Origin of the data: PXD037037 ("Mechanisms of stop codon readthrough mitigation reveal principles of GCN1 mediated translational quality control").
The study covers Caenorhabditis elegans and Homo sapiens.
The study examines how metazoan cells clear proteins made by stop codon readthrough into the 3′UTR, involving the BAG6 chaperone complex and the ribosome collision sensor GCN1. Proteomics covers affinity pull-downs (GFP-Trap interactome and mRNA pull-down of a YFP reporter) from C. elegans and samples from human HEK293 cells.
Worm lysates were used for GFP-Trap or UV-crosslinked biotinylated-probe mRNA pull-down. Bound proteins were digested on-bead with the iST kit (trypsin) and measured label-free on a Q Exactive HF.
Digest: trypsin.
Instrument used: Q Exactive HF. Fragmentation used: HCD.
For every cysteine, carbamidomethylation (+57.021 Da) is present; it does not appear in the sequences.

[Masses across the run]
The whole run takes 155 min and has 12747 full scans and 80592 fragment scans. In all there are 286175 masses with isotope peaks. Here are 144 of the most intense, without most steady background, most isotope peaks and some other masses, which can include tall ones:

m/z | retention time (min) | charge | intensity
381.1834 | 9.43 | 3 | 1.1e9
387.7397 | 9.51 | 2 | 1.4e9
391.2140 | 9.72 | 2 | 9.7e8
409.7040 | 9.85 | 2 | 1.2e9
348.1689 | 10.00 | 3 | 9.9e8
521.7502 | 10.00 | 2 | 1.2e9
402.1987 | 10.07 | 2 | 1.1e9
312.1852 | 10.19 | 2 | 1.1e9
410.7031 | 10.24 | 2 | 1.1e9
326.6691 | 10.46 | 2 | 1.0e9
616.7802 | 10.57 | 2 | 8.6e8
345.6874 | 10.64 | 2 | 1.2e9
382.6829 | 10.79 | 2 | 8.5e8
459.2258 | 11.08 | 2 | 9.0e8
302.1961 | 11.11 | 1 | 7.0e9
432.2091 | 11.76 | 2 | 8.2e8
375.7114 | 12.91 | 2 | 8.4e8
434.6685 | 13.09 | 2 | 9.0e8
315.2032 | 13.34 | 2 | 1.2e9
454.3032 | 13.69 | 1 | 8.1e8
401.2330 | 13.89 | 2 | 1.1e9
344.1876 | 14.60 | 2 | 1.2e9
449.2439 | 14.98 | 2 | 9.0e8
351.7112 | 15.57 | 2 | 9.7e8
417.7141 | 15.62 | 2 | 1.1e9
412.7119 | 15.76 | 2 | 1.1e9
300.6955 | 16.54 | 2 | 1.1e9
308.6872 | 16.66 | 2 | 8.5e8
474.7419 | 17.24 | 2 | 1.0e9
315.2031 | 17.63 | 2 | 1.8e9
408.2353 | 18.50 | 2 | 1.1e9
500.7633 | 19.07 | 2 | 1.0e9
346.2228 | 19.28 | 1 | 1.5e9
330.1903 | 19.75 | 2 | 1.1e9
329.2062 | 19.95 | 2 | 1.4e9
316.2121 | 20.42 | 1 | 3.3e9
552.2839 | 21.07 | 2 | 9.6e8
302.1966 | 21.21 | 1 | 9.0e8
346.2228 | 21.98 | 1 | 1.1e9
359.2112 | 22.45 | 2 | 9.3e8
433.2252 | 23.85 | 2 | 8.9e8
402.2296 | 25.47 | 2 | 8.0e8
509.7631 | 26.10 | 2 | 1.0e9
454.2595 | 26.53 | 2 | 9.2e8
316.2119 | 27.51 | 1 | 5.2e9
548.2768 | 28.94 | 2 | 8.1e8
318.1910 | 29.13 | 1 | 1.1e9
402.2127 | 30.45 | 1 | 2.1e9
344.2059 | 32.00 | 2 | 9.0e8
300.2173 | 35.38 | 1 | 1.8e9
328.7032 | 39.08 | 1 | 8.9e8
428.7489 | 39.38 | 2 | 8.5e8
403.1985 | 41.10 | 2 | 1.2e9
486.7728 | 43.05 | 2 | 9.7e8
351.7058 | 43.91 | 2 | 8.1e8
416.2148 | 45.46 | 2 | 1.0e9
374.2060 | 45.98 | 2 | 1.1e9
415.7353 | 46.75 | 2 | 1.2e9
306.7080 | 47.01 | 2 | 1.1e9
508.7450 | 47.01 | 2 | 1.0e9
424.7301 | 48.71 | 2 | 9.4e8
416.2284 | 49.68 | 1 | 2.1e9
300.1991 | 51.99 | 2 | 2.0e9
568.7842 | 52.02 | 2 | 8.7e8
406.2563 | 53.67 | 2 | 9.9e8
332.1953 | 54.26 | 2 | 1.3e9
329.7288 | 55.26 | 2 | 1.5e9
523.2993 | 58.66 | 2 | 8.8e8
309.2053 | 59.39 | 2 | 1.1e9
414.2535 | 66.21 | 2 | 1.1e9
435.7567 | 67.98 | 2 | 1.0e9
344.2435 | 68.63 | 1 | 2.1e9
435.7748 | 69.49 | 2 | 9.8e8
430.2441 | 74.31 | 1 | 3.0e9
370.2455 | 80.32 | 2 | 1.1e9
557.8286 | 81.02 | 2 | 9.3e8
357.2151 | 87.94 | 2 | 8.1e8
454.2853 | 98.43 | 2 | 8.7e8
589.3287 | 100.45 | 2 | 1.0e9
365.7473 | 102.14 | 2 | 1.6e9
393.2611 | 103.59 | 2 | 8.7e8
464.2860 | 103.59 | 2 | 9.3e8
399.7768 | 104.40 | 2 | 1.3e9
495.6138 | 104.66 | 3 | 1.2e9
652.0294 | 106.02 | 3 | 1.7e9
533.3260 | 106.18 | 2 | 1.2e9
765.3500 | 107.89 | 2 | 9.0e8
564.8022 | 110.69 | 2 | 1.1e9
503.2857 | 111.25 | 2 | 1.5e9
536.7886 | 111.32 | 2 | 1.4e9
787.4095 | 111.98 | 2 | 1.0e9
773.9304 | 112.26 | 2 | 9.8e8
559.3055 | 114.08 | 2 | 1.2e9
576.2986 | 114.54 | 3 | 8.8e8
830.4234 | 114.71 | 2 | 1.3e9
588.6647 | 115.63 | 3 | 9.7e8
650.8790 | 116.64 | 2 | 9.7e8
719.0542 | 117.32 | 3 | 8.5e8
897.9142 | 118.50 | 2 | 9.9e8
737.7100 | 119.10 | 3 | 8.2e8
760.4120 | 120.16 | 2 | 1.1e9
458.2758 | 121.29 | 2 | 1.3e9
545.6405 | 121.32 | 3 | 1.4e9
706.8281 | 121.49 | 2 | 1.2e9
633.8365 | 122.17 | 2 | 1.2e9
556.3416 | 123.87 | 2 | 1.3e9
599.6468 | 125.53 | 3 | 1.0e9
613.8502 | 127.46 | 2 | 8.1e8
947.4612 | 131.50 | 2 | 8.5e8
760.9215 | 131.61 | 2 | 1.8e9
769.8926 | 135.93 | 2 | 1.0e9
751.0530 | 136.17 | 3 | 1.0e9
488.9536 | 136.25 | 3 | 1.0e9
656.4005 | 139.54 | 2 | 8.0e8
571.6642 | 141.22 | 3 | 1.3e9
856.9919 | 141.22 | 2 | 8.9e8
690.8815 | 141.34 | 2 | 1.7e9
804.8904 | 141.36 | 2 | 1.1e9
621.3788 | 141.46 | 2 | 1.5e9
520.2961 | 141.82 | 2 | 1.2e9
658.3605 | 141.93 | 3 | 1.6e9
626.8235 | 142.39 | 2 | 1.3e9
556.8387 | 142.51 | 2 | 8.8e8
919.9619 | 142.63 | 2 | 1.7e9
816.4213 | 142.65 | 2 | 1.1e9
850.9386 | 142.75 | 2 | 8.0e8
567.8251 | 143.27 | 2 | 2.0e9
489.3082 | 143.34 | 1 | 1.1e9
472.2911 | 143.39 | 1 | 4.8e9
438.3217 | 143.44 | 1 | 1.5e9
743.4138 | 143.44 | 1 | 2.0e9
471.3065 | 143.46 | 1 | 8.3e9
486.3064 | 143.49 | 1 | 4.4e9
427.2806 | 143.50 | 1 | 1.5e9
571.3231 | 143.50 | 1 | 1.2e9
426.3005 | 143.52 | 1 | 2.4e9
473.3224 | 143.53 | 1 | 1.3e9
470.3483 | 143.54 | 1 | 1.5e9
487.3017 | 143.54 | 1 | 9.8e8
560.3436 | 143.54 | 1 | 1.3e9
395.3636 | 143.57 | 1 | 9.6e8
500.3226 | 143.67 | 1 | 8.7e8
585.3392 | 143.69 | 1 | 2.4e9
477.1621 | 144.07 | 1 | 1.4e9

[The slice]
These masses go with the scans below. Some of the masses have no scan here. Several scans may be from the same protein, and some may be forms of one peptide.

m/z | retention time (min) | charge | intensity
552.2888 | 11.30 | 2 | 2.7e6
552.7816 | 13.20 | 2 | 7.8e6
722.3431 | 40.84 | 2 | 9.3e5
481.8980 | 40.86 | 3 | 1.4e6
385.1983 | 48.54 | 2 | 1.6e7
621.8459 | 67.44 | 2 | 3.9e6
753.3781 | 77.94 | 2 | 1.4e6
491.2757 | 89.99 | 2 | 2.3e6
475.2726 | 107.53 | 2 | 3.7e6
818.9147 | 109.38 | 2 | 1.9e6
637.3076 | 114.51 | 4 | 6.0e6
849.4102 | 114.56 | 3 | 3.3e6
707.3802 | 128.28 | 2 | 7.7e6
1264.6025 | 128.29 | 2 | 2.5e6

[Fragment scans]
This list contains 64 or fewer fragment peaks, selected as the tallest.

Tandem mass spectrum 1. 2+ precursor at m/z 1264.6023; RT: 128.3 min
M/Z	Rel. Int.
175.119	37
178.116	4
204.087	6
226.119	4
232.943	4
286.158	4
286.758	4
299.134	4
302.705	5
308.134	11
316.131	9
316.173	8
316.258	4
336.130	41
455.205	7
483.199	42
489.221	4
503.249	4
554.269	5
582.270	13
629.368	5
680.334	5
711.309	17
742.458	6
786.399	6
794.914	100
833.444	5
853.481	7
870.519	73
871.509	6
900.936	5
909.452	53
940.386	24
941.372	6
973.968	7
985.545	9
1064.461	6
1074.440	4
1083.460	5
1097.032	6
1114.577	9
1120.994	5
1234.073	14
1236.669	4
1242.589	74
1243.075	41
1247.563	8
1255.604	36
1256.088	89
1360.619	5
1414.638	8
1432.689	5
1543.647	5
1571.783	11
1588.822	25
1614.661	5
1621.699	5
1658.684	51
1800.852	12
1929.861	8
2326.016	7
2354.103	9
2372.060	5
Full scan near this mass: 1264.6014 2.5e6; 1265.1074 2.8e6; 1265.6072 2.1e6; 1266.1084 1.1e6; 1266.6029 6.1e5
Marked peaks:
175.119 y1
308.134 a3
336.130 b3
455.205 a4
483.199 b4
554.269 a5
582.270 b5
629.368 y5
711.309 b6
742.458 y6
786.399 y13-NH3++
794.914 y13++
853.481 y7-NH3
870.519 y7
900.936 y16-NH3++
909.452 y16++
940.386 b9
973.968 y17++
985.545 y8
1064.461 b19++
1097.032 y19++
1114.577 y9
1120.994 b20++
1255.604 prec-H2O++
1256.088 prec-NH3++
1414.638 b13
1543.647 b14
1571.783 y13-NH3
1588.822 y13
1658.684 b15
1800.852 y16-NH3
2354.103 b21
Peptide call: TN(-nh3)HFVEGGDFGNREDQINNLLR
Conf.: fair, 70%
Not ruled out: other (speculative, 30%)

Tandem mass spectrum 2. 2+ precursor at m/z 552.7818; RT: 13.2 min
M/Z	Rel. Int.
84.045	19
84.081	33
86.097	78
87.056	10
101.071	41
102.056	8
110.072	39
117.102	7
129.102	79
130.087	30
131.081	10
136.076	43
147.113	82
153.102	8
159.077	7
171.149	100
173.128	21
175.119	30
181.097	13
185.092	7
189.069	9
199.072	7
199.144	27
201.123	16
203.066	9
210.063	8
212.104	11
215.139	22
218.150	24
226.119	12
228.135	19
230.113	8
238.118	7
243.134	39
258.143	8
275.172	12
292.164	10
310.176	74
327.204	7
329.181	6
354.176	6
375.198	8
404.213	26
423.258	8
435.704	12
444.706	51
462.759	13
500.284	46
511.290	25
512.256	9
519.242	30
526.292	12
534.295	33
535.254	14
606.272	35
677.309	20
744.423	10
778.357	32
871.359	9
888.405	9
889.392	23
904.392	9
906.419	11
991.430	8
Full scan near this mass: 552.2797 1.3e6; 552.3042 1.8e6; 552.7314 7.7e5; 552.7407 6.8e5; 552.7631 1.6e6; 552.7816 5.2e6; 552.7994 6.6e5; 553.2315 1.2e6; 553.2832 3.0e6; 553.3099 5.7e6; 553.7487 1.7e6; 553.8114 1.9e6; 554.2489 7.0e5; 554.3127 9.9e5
Marked peaks:
84.045 Imm-E-H2O
84.081 Imm-K-NH3
101.071 Imm-Q
102.056 Imm-E
129.102 y1-H2O
130.087 y1-NH3
131.081 int(AS-CO)
147.113 y1
159.077 int(AS)
171.149 a2
199.144 b2
201.123 y2-NH3
203.066 int(SN(deam))
212.104 int(QT-H2O)
218.150 y2
228.135 int(VQ)
230.113 int(QT)
310.176 b3-NH3
327.204 b3
329.181 y3-H2O
404.213 y4
444.706 y9-H2O++
519.242 y5
606.272 y6
677.309 y7
778.357 y8
888.405 y9-H2O
889.392 y9-NH3
906.419 y9
Peptide call: VVQTASN(deam)GEAK
Conf.: firm, 99%

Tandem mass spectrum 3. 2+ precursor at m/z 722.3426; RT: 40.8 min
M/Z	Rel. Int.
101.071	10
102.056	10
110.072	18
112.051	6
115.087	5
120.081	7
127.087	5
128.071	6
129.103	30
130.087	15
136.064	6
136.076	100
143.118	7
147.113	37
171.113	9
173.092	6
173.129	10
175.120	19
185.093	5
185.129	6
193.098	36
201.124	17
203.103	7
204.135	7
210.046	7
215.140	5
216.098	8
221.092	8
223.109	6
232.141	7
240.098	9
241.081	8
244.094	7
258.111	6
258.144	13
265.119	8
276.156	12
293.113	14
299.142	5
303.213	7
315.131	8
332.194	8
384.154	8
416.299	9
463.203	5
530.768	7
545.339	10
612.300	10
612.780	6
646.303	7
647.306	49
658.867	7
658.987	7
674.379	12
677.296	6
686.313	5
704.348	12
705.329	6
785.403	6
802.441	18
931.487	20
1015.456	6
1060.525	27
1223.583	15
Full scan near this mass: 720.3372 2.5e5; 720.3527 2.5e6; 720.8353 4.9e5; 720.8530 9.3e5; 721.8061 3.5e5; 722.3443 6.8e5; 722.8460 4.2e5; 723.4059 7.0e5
Marked peaks:
101.071 Imm-Q
102.056 Imm-E
129.103 y1-H2O
130.087 y1-NH3
136.076 Imm-Y
147.113 y1
193.098 a2
221.092 b2
265.119 int(YE-CO)
293.113 int(YE)
303.213 y2
384.154 b3
416.299 y3
530.768 y8++
545.339 y4
612.300 y9++
674.379 y5
785.403 y6-NH3
802.441 y6
931.487 y7
1060.525 y8
1223.583 y9
Peptide call: GYYEEQEEIRK
Conf.: firm, 99%

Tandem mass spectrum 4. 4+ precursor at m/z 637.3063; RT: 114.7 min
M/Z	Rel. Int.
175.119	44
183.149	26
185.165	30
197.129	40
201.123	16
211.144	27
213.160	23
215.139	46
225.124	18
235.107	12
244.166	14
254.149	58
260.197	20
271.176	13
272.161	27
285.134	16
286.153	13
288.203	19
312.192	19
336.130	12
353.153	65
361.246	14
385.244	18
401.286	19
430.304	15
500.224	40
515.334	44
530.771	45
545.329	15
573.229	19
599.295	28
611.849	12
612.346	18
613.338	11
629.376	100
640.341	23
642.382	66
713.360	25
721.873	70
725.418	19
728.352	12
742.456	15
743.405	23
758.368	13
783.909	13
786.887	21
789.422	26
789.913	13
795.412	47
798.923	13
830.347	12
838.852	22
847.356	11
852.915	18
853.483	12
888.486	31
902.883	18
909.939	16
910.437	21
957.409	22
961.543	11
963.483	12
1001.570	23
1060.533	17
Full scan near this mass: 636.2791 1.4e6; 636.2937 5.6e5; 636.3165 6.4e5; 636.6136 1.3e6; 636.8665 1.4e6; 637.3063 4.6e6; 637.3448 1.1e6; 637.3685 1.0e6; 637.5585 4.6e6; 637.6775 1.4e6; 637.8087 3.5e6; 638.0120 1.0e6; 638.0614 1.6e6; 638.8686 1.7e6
Marked peaks:
175.119 y1
271.176 y2-NH3
285.134 int(HF)
286.153 int(RE)
288.203 y2
336.130 b3-NH3
353.153 b3
401.286 y3
500.224 b4
515.334 y4
599.295 b5
612.346 y5-NH3
629.376 y5
713.360 y12-NH3++
721.873 y12++
725.418 y6-NH3
742.456 y6
786.887 y13-NH3++
795.412 y13++
830.347 b15-NH3++
838.852 b15++
852.915 y14++
853.483 y7-NH3
902.883 b16++
909.939 y16++
910.437 y16++ isotope
957.409 b9
Peptide call: TNHFVEGGDFGN(deam)REDQINNLLR
Conf.: good, 90%

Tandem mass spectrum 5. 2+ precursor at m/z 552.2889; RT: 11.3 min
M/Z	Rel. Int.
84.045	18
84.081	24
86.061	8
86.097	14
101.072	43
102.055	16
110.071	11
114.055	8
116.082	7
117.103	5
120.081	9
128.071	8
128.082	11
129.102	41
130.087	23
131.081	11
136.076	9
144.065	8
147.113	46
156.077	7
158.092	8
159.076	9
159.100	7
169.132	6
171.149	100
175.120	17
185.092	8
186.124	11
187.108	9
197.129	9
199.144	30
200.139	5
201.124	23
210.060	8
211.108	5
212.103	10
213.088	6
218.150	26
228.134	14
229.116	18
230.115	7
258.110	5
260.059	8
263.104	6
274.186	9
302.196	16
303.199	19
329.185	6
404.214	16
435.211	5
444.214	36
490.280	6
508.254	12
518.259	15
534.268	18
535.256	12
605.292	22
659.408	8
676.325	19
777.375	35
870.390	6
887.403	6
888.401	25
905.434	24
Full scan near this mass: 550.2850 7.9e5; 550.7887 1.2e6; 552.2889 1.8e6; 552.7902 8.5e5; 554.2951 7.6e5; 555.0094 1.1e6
Compared with scan 2, the neutral mass is about 0.99 Da lighter. Recurring here: scan 2's b2, y1, y2 and y4. Shifted by that mass: scan 2's y5 to 518.259, y6 to 605.292, y7 to 676.325, y8 to 777.375, y9 to 905.434.
Marked peaks:
84.045 Imm-E-H2O
84.081 Imm-K-NH3
101.072 Imm-Q
102.055 Imm-E
129.102 y1-H2O
130.087 y1-NH3
131.081 int(AS-CO)
147.113 y1
159.076 int(AS)
171.149 a2
199.144 b2
200.139 y2-H2O
201.124 y2-NH3
212.103 int(QT-H2O)
218.150 y2
228.134 int(VQ)
230.115 int(QT)
258.110 int(GEA)
329.185 y3-H2O
404.214 y4
444.214 y9-H2O++
518.259 y5
605.292 y6
676.325 y7
777.375 y8
888.401 y9-NH3
905.434 y9
Peptide call: VVQTASNGEAK
Conf.: firm, 99%

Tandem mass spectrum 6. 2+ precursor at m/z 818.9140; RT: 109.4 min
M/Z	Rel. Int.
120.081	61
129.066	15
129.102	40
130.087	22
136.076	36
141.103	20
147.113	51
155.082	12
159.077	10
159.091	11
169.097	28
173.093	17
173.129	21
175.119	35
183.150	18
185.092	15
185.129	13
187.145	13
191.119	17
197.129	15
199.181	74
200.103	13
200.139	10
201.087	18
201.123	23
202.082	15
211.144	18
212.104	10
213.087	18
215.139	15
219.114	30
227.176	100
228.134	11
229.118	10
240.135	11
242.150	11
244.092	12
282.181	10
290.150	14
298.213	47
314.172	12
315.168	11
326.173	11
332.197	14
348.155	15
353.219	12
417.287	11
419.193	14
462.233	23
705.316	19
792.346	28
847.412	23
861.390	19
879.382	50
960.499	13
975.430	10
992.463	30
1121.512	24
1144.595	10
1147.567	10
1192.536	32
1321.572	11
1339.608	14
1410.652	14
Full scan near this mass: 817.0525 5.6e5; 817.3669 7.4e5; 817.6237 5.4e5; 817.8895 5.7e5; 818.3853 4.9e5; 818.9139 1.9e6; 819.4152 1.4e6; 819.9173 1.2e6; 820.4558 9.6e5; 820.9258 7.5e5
Marked peaks:
120.081 Imm-F
129.102 y1-H2O
130.087 y1-NH3
147.113 y1
173.093 int(AE-CO)
173.129 int(LS-CO)
185.129 int(LA)
191.119 int(AF-CO)
199.181 a2
201.087 int(AE)
201.123 int(LS)
202.082 int(SN)
219.114 int(AF)
227.176 b2
244.092 int(NE)
290.150 int(AFA)
298.213 b3
314.172 int(AEL)
332.197 int(LAF)
348.155 int(FAE)
419.193 int(AFAE)
462.233 y4
705.316 y6
792.346 y7
879.382 y8
975.430 y9-NH3
992.463 y9
1121.512 y10
1192.536 y11
1339.608 y12
1410.652 y13
Peptide call: ILAFAELSSNENNSK
Conf.: firm, 99%

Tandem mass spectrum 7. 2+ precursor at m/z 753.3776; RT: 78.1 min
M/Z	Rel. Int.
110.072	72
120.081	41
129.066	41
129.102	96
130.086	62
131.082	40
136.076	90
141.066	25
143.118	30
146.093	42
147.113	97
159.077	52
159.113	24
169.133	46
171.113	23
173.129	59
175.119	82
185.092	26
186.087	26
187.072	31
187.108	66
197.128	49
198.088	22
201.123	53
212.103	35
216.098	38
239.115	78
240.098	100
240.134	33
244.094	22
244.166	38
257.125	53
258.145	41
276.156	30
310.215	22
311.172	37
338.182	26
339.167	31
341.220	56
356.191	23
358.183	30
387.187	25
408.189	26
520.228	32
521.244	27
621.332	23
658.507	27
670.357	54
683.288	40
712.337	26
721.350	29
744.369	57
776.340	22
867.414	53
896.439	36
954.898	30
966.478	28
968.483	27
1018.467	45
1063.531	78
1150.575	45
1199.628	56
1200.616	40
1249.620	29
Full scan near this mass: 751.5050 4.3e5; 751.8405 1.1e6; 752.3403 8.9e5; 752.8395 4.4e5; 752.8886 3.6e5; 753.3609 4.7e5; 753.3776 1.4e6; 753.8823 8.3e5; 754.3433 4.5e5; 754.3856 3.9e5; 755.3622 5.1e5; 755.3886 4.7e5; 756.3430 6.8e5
Marked peaks:
129.102 y1-H2O
130.086 y1-NH3
136.076 Imm-Y
147.113 y1
239.115 b2-H2O
240.098 b2-NH3
257.125 b2
258.145 y2-H2O
276.156 y2
310.215 int(PVI)
338.182 b3-H2O
339.167 b3-NH3
356.191 b3
387.187 y3-H2O
520.228 y4
621.332 b6-H2O
683.288 y5
744.369 prec-H2O++
867.414 y7
966.478 y8
1063.531 y9
1150.575 y10
1249.620 y11
Peptide call: QQVSPVIAYDEEK
Conf.: firm, 99%

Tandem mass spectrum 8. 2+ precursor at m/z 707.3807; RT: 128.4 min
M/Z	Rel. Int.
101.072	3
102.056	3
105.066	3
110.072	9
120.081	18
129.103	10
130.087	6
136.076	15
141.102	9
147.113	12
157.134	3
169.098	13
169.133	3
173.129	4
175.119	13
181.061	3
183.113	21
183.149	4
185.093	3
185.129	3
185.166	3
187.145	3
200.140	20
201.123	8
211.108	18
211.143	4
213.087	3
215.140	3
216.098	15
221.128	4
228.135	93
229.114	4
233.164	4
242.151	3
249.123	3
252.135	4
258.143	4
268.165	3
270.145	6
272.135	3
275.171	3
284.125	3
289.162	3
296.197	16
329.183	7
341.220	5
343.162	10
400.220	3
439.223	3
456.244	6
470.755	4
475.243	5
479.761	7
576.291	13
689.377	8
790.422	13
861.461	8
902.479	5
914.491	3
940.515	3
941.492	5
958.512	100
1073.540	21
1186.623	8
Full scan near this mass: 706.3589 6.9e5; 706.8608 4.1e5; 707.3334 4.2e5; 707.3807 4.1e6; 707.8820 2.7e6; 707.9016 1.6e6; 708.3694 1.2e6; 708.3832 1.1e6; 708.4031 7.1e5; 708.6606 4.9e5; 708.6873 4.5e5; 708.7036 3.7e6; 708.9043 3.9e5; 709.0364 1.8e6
Marked peaks:
141.102 int(PA-CO)
169.098 int(PA)
175.119 y1
185.093 int(DP-CO)
187.145 int(TI-CO)
200.140 a2
211.108 b2-NH3
213.087 int(DP)
215.140 int(TI)
228.135 b2
252.135 int(PAT-H2O)
270.145 int(PAT)
272.135 y2-NH3
284.125 int(DPA)
289.162 y2
341.220 b3
343.162 int(NID)
439.223 b4-NH3
456.244 b4
470.755 y8-H2O++
475.243 y3
479.761 y8++
576.291 y4
689.377 y5
790.422 y6
861.461 y7
941.492 y8-NH3
958.512 y8
1073.540 y9
1186.623 y10
Peptide call: LNIDPATITWNR
Conf.: firm, 99%

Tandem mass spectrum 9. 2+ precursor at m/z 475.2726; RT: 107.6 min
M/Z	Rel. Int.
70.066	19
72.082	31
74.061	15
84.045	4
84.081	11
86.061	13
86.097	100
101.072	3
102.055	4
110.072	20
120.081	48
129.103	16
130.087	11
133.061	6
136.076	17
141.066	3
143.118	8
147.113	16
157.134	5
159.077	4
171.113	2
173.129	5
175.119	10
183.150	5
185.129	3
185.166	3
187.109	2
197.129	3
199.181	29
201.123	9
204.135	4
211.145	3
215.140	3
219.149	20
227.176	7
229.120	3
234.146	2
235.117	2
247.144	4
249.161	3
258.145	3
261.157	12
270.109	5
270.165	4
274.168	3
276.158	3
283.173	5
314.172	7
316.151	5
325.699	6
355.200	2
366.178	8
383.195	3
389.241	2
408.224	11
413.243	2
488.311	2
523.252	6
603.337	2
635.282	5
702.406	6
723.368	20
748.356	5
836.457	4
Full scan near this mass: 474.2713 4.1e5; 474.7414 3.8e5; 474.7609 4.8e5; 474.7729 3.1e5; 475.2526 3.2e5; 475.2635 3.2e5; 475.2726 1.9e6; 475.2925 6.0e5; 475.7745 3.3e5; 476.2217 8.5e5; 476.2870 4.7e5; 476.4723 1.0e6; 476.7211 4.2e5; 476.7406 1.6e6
Marked peaks:
84.081 Imm-K-NH3
86.097 Imm-L/I
120.081 Imm-F
129.103 y1-H2O
130.087 y1-NH3
147.113 y1
173.129 int(LS-CO)
187.109 y2-NH3
199.181 a2
201.123 int(LS)
204.135 y2
227.176 b2
229.120 int(ID)
261.157 y3
316.151 int(SID)
408.224 y4
523.252 y5
723.368 y7
836.457 y8
Peptide call: ILSIDFGGK
Conf.: firm, 99%

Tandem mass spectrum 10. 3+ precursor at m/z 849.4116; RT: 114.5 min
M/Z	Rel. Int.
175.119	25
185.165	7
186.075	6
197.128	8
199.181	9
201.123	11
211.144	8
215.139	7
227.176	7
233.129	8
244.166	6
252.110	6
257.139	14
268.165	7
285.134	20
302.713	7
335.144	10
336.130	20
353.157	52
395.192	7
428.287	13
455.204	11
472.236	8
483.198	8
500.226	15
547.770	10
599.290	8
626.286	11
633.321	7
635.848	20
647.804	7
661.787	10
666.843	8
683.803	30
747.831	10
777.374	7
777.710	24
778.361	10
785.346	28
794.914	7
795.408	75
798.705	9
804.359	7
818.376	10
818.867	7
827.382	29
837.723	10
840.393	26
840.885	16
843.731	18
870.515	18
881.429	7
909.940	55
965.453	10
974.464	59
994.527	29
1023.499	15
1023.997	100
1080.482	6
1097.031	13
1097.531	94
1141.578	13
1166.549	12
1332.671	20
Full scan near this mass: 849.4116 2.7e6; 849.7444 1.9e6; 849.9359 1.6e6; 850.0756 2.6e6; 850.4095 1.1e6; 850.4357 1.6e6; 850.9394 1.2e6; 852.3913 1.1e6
The same neutral mass as scan 4, in a different charge state and at about the same time. The peaks in common include that scan's b3, b4, b5, y1, y13++ and y16++.
Marked peaks:
175.119 y1
199.181 int(LL-CO)
227.176 int(LL)
252.110 int(NH)
257.139 int(HF-CO)
285.134 int(HF)
335.144 b3-H2O
336.130 b3-NH3
353.157 b3
483.198 b4-NH3
500.226 b4
599.290 b5
635.848 y10++
777.710 y20+++
795.408 y13++
843.731 prec-NH3+++
870.515 y7
881.429 y15++
909.940 y16++
965.453 y17-H2O++
974.464 y17++
1023.997 y18++
1097.531 y19++
Peptide call: TNHFVEGGDFGN(deam)REDQINNLLR
Conf.: good, 90%

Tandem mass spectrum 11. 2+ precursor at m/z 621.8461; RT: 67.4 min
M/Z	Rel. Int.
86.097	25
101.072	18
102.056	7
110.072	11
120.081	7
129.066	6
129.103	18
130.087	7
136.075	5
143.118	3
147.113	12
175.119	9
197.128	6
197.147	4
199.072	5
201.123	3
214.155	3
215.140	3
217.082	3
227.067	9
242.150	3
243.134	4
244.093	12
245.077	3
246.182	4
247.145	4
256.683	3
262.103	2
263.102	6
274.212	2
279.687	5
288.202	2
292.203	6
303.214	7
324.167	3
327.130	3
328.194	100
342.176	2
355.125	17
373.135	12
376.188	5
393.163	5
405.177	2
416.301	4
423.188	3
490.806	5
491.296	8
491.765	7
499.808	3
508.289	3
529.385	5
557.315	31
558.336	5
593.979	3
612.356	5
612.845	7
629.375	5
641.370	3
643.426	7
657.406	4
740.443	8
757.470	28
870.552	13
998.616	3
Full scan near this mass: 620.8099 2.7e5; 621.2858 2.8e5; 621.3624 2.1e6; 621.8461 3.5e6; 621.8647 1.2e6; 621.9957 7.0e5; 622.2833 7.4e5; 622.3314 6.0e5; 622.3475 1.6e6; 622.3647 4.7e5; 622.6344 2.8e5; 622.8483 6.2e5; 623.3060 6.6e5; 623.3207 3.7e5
Marked peaks:
86.097 Imm-L/I
101.072 Imm-Q
102.056 a1
129.103 y1-H2O
130.087 y1-NH3
147.113 y1
214.155 int(QI-CO)
217.082 a2
227.067 b2-H2O
242.150 int(QI)
244.093 int(DQ)
245.077 b2
303.214 y2
342.176 int(INN)
355.125 b3-H2O
373.135 b3
416.301 y3
491.296 y8-NH3++
499.808 y8++
529.385 y4
612.845 prec-H2O++
643.426 y5
740.443 y6-NH3
757.470 y6
870.552 y7
998.616 y8
Peptide call: EDQINNLLRK
Conf.: firm, 99%

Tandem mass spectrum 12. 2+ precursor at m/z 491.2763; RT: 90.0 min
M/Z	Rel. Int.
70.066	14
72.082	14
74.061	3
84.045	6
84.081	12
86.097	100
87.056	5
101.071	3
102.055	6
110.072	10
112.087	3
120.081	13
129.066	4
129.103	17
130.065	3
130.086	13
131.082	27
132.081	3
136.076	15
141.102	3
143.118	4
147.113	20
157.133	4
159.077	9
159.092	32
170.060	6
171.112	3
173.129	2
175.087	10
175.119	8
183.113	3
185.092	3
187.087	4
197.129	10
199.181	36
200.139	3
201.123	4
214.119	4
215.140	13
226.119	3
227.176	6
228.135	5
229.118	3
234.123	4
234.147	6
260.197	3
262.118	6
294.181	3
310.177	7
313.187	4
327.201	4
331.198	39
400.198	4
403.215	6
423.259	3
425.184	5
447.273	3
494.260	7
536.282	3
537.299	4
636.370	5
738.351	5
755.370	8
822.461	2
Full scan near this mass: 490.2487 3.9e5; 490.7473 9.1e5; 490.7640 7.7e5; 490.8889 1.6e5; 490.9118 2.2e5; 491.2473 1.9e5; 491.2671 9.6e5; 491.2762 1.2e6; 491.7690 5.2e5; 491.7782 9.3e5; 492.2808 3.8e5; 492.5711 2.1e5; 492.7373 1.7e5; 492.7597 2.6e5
Marked peaks:
70.066 Imm-P
84.081 Imm-K-NH3
86.097 Imm-L/I
87.056 Imm-N
120.081 Imm-F
129.103 y1-H2O
130.086 y1-NH3
136.076 Imm-Y
147.113 y1
185.092 int(PS)
199.181 a2
200.139 int(IN-CO)
227.176 b2
228.135 int(IN)
234.123 int(NF-CO)
234.147 y2
262.118 int(NF)
313.187 y3-H2O
331.198 y3
425.184 int(NFY)
494.260 y4
738.351 y6-NH3
755.370 y6
Peptide call: LINFYPSK
Conf.: firm, 99%

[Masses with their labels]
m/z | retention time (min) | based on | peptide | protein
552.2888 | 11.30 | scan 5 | VVQTASNGEAK | ZK632.9
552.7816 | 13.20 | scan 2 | VVQTASN(deam)GEAK | ZK632.9
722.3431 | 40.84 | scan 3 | GYYEEQEEIRK | Protein KRI1 homolog (Q20760)
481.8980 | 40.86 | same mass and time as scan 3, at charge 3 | GYYEEQEEIRK | Protein KRI1 homolog (Q20760)
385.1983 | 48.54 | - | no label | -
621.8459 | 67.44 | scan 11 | EDQINNLLRK | rpl-7
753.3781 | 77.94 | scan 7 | QQVSPVIAYDEEK | aman-2
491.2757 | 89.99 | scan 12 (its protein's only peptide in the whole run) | LINFYPSK | aatf-1 (rests on one peptide)
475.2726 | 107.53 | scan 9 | ILSIDFGGK | Protein KRI1 homolog (Q20760)
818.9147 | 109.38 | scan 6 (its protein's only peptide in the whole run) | ILAFAELSSNENNSK | ric-8 (rests on one peptide)
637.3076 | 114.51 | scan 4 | TNHFVEGGDFGN(deam)REDQINNLLR | rpl-7
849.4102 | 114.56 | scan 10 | TNHFVEGGDFGN(deam)REDQINNLLR | rpl-7
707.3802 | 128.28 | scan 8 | LNIDPATITWNR | formate--tetrahydrofolate ligase (Q21284)
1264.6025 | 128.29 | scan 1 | TN(-nh3)HFVEGGDFGNREDQINNLLR (uncertain) | rpl-7, if the peptide is right

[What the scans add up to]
- Scans 3 and 9: 2 peptides of Protein KRI1 homolog (CELE_F54C9.9, Q20760). These scans cover residues 158-168 and 595-603 of its 740 residues.
- Scans 4, 10 and 11: 2 peptides of Large ribosomal subunit protein uL30 (rpl-7, O01802). These scans cover residues 220-242 of its 244 residues. Scan 1 may belong here too.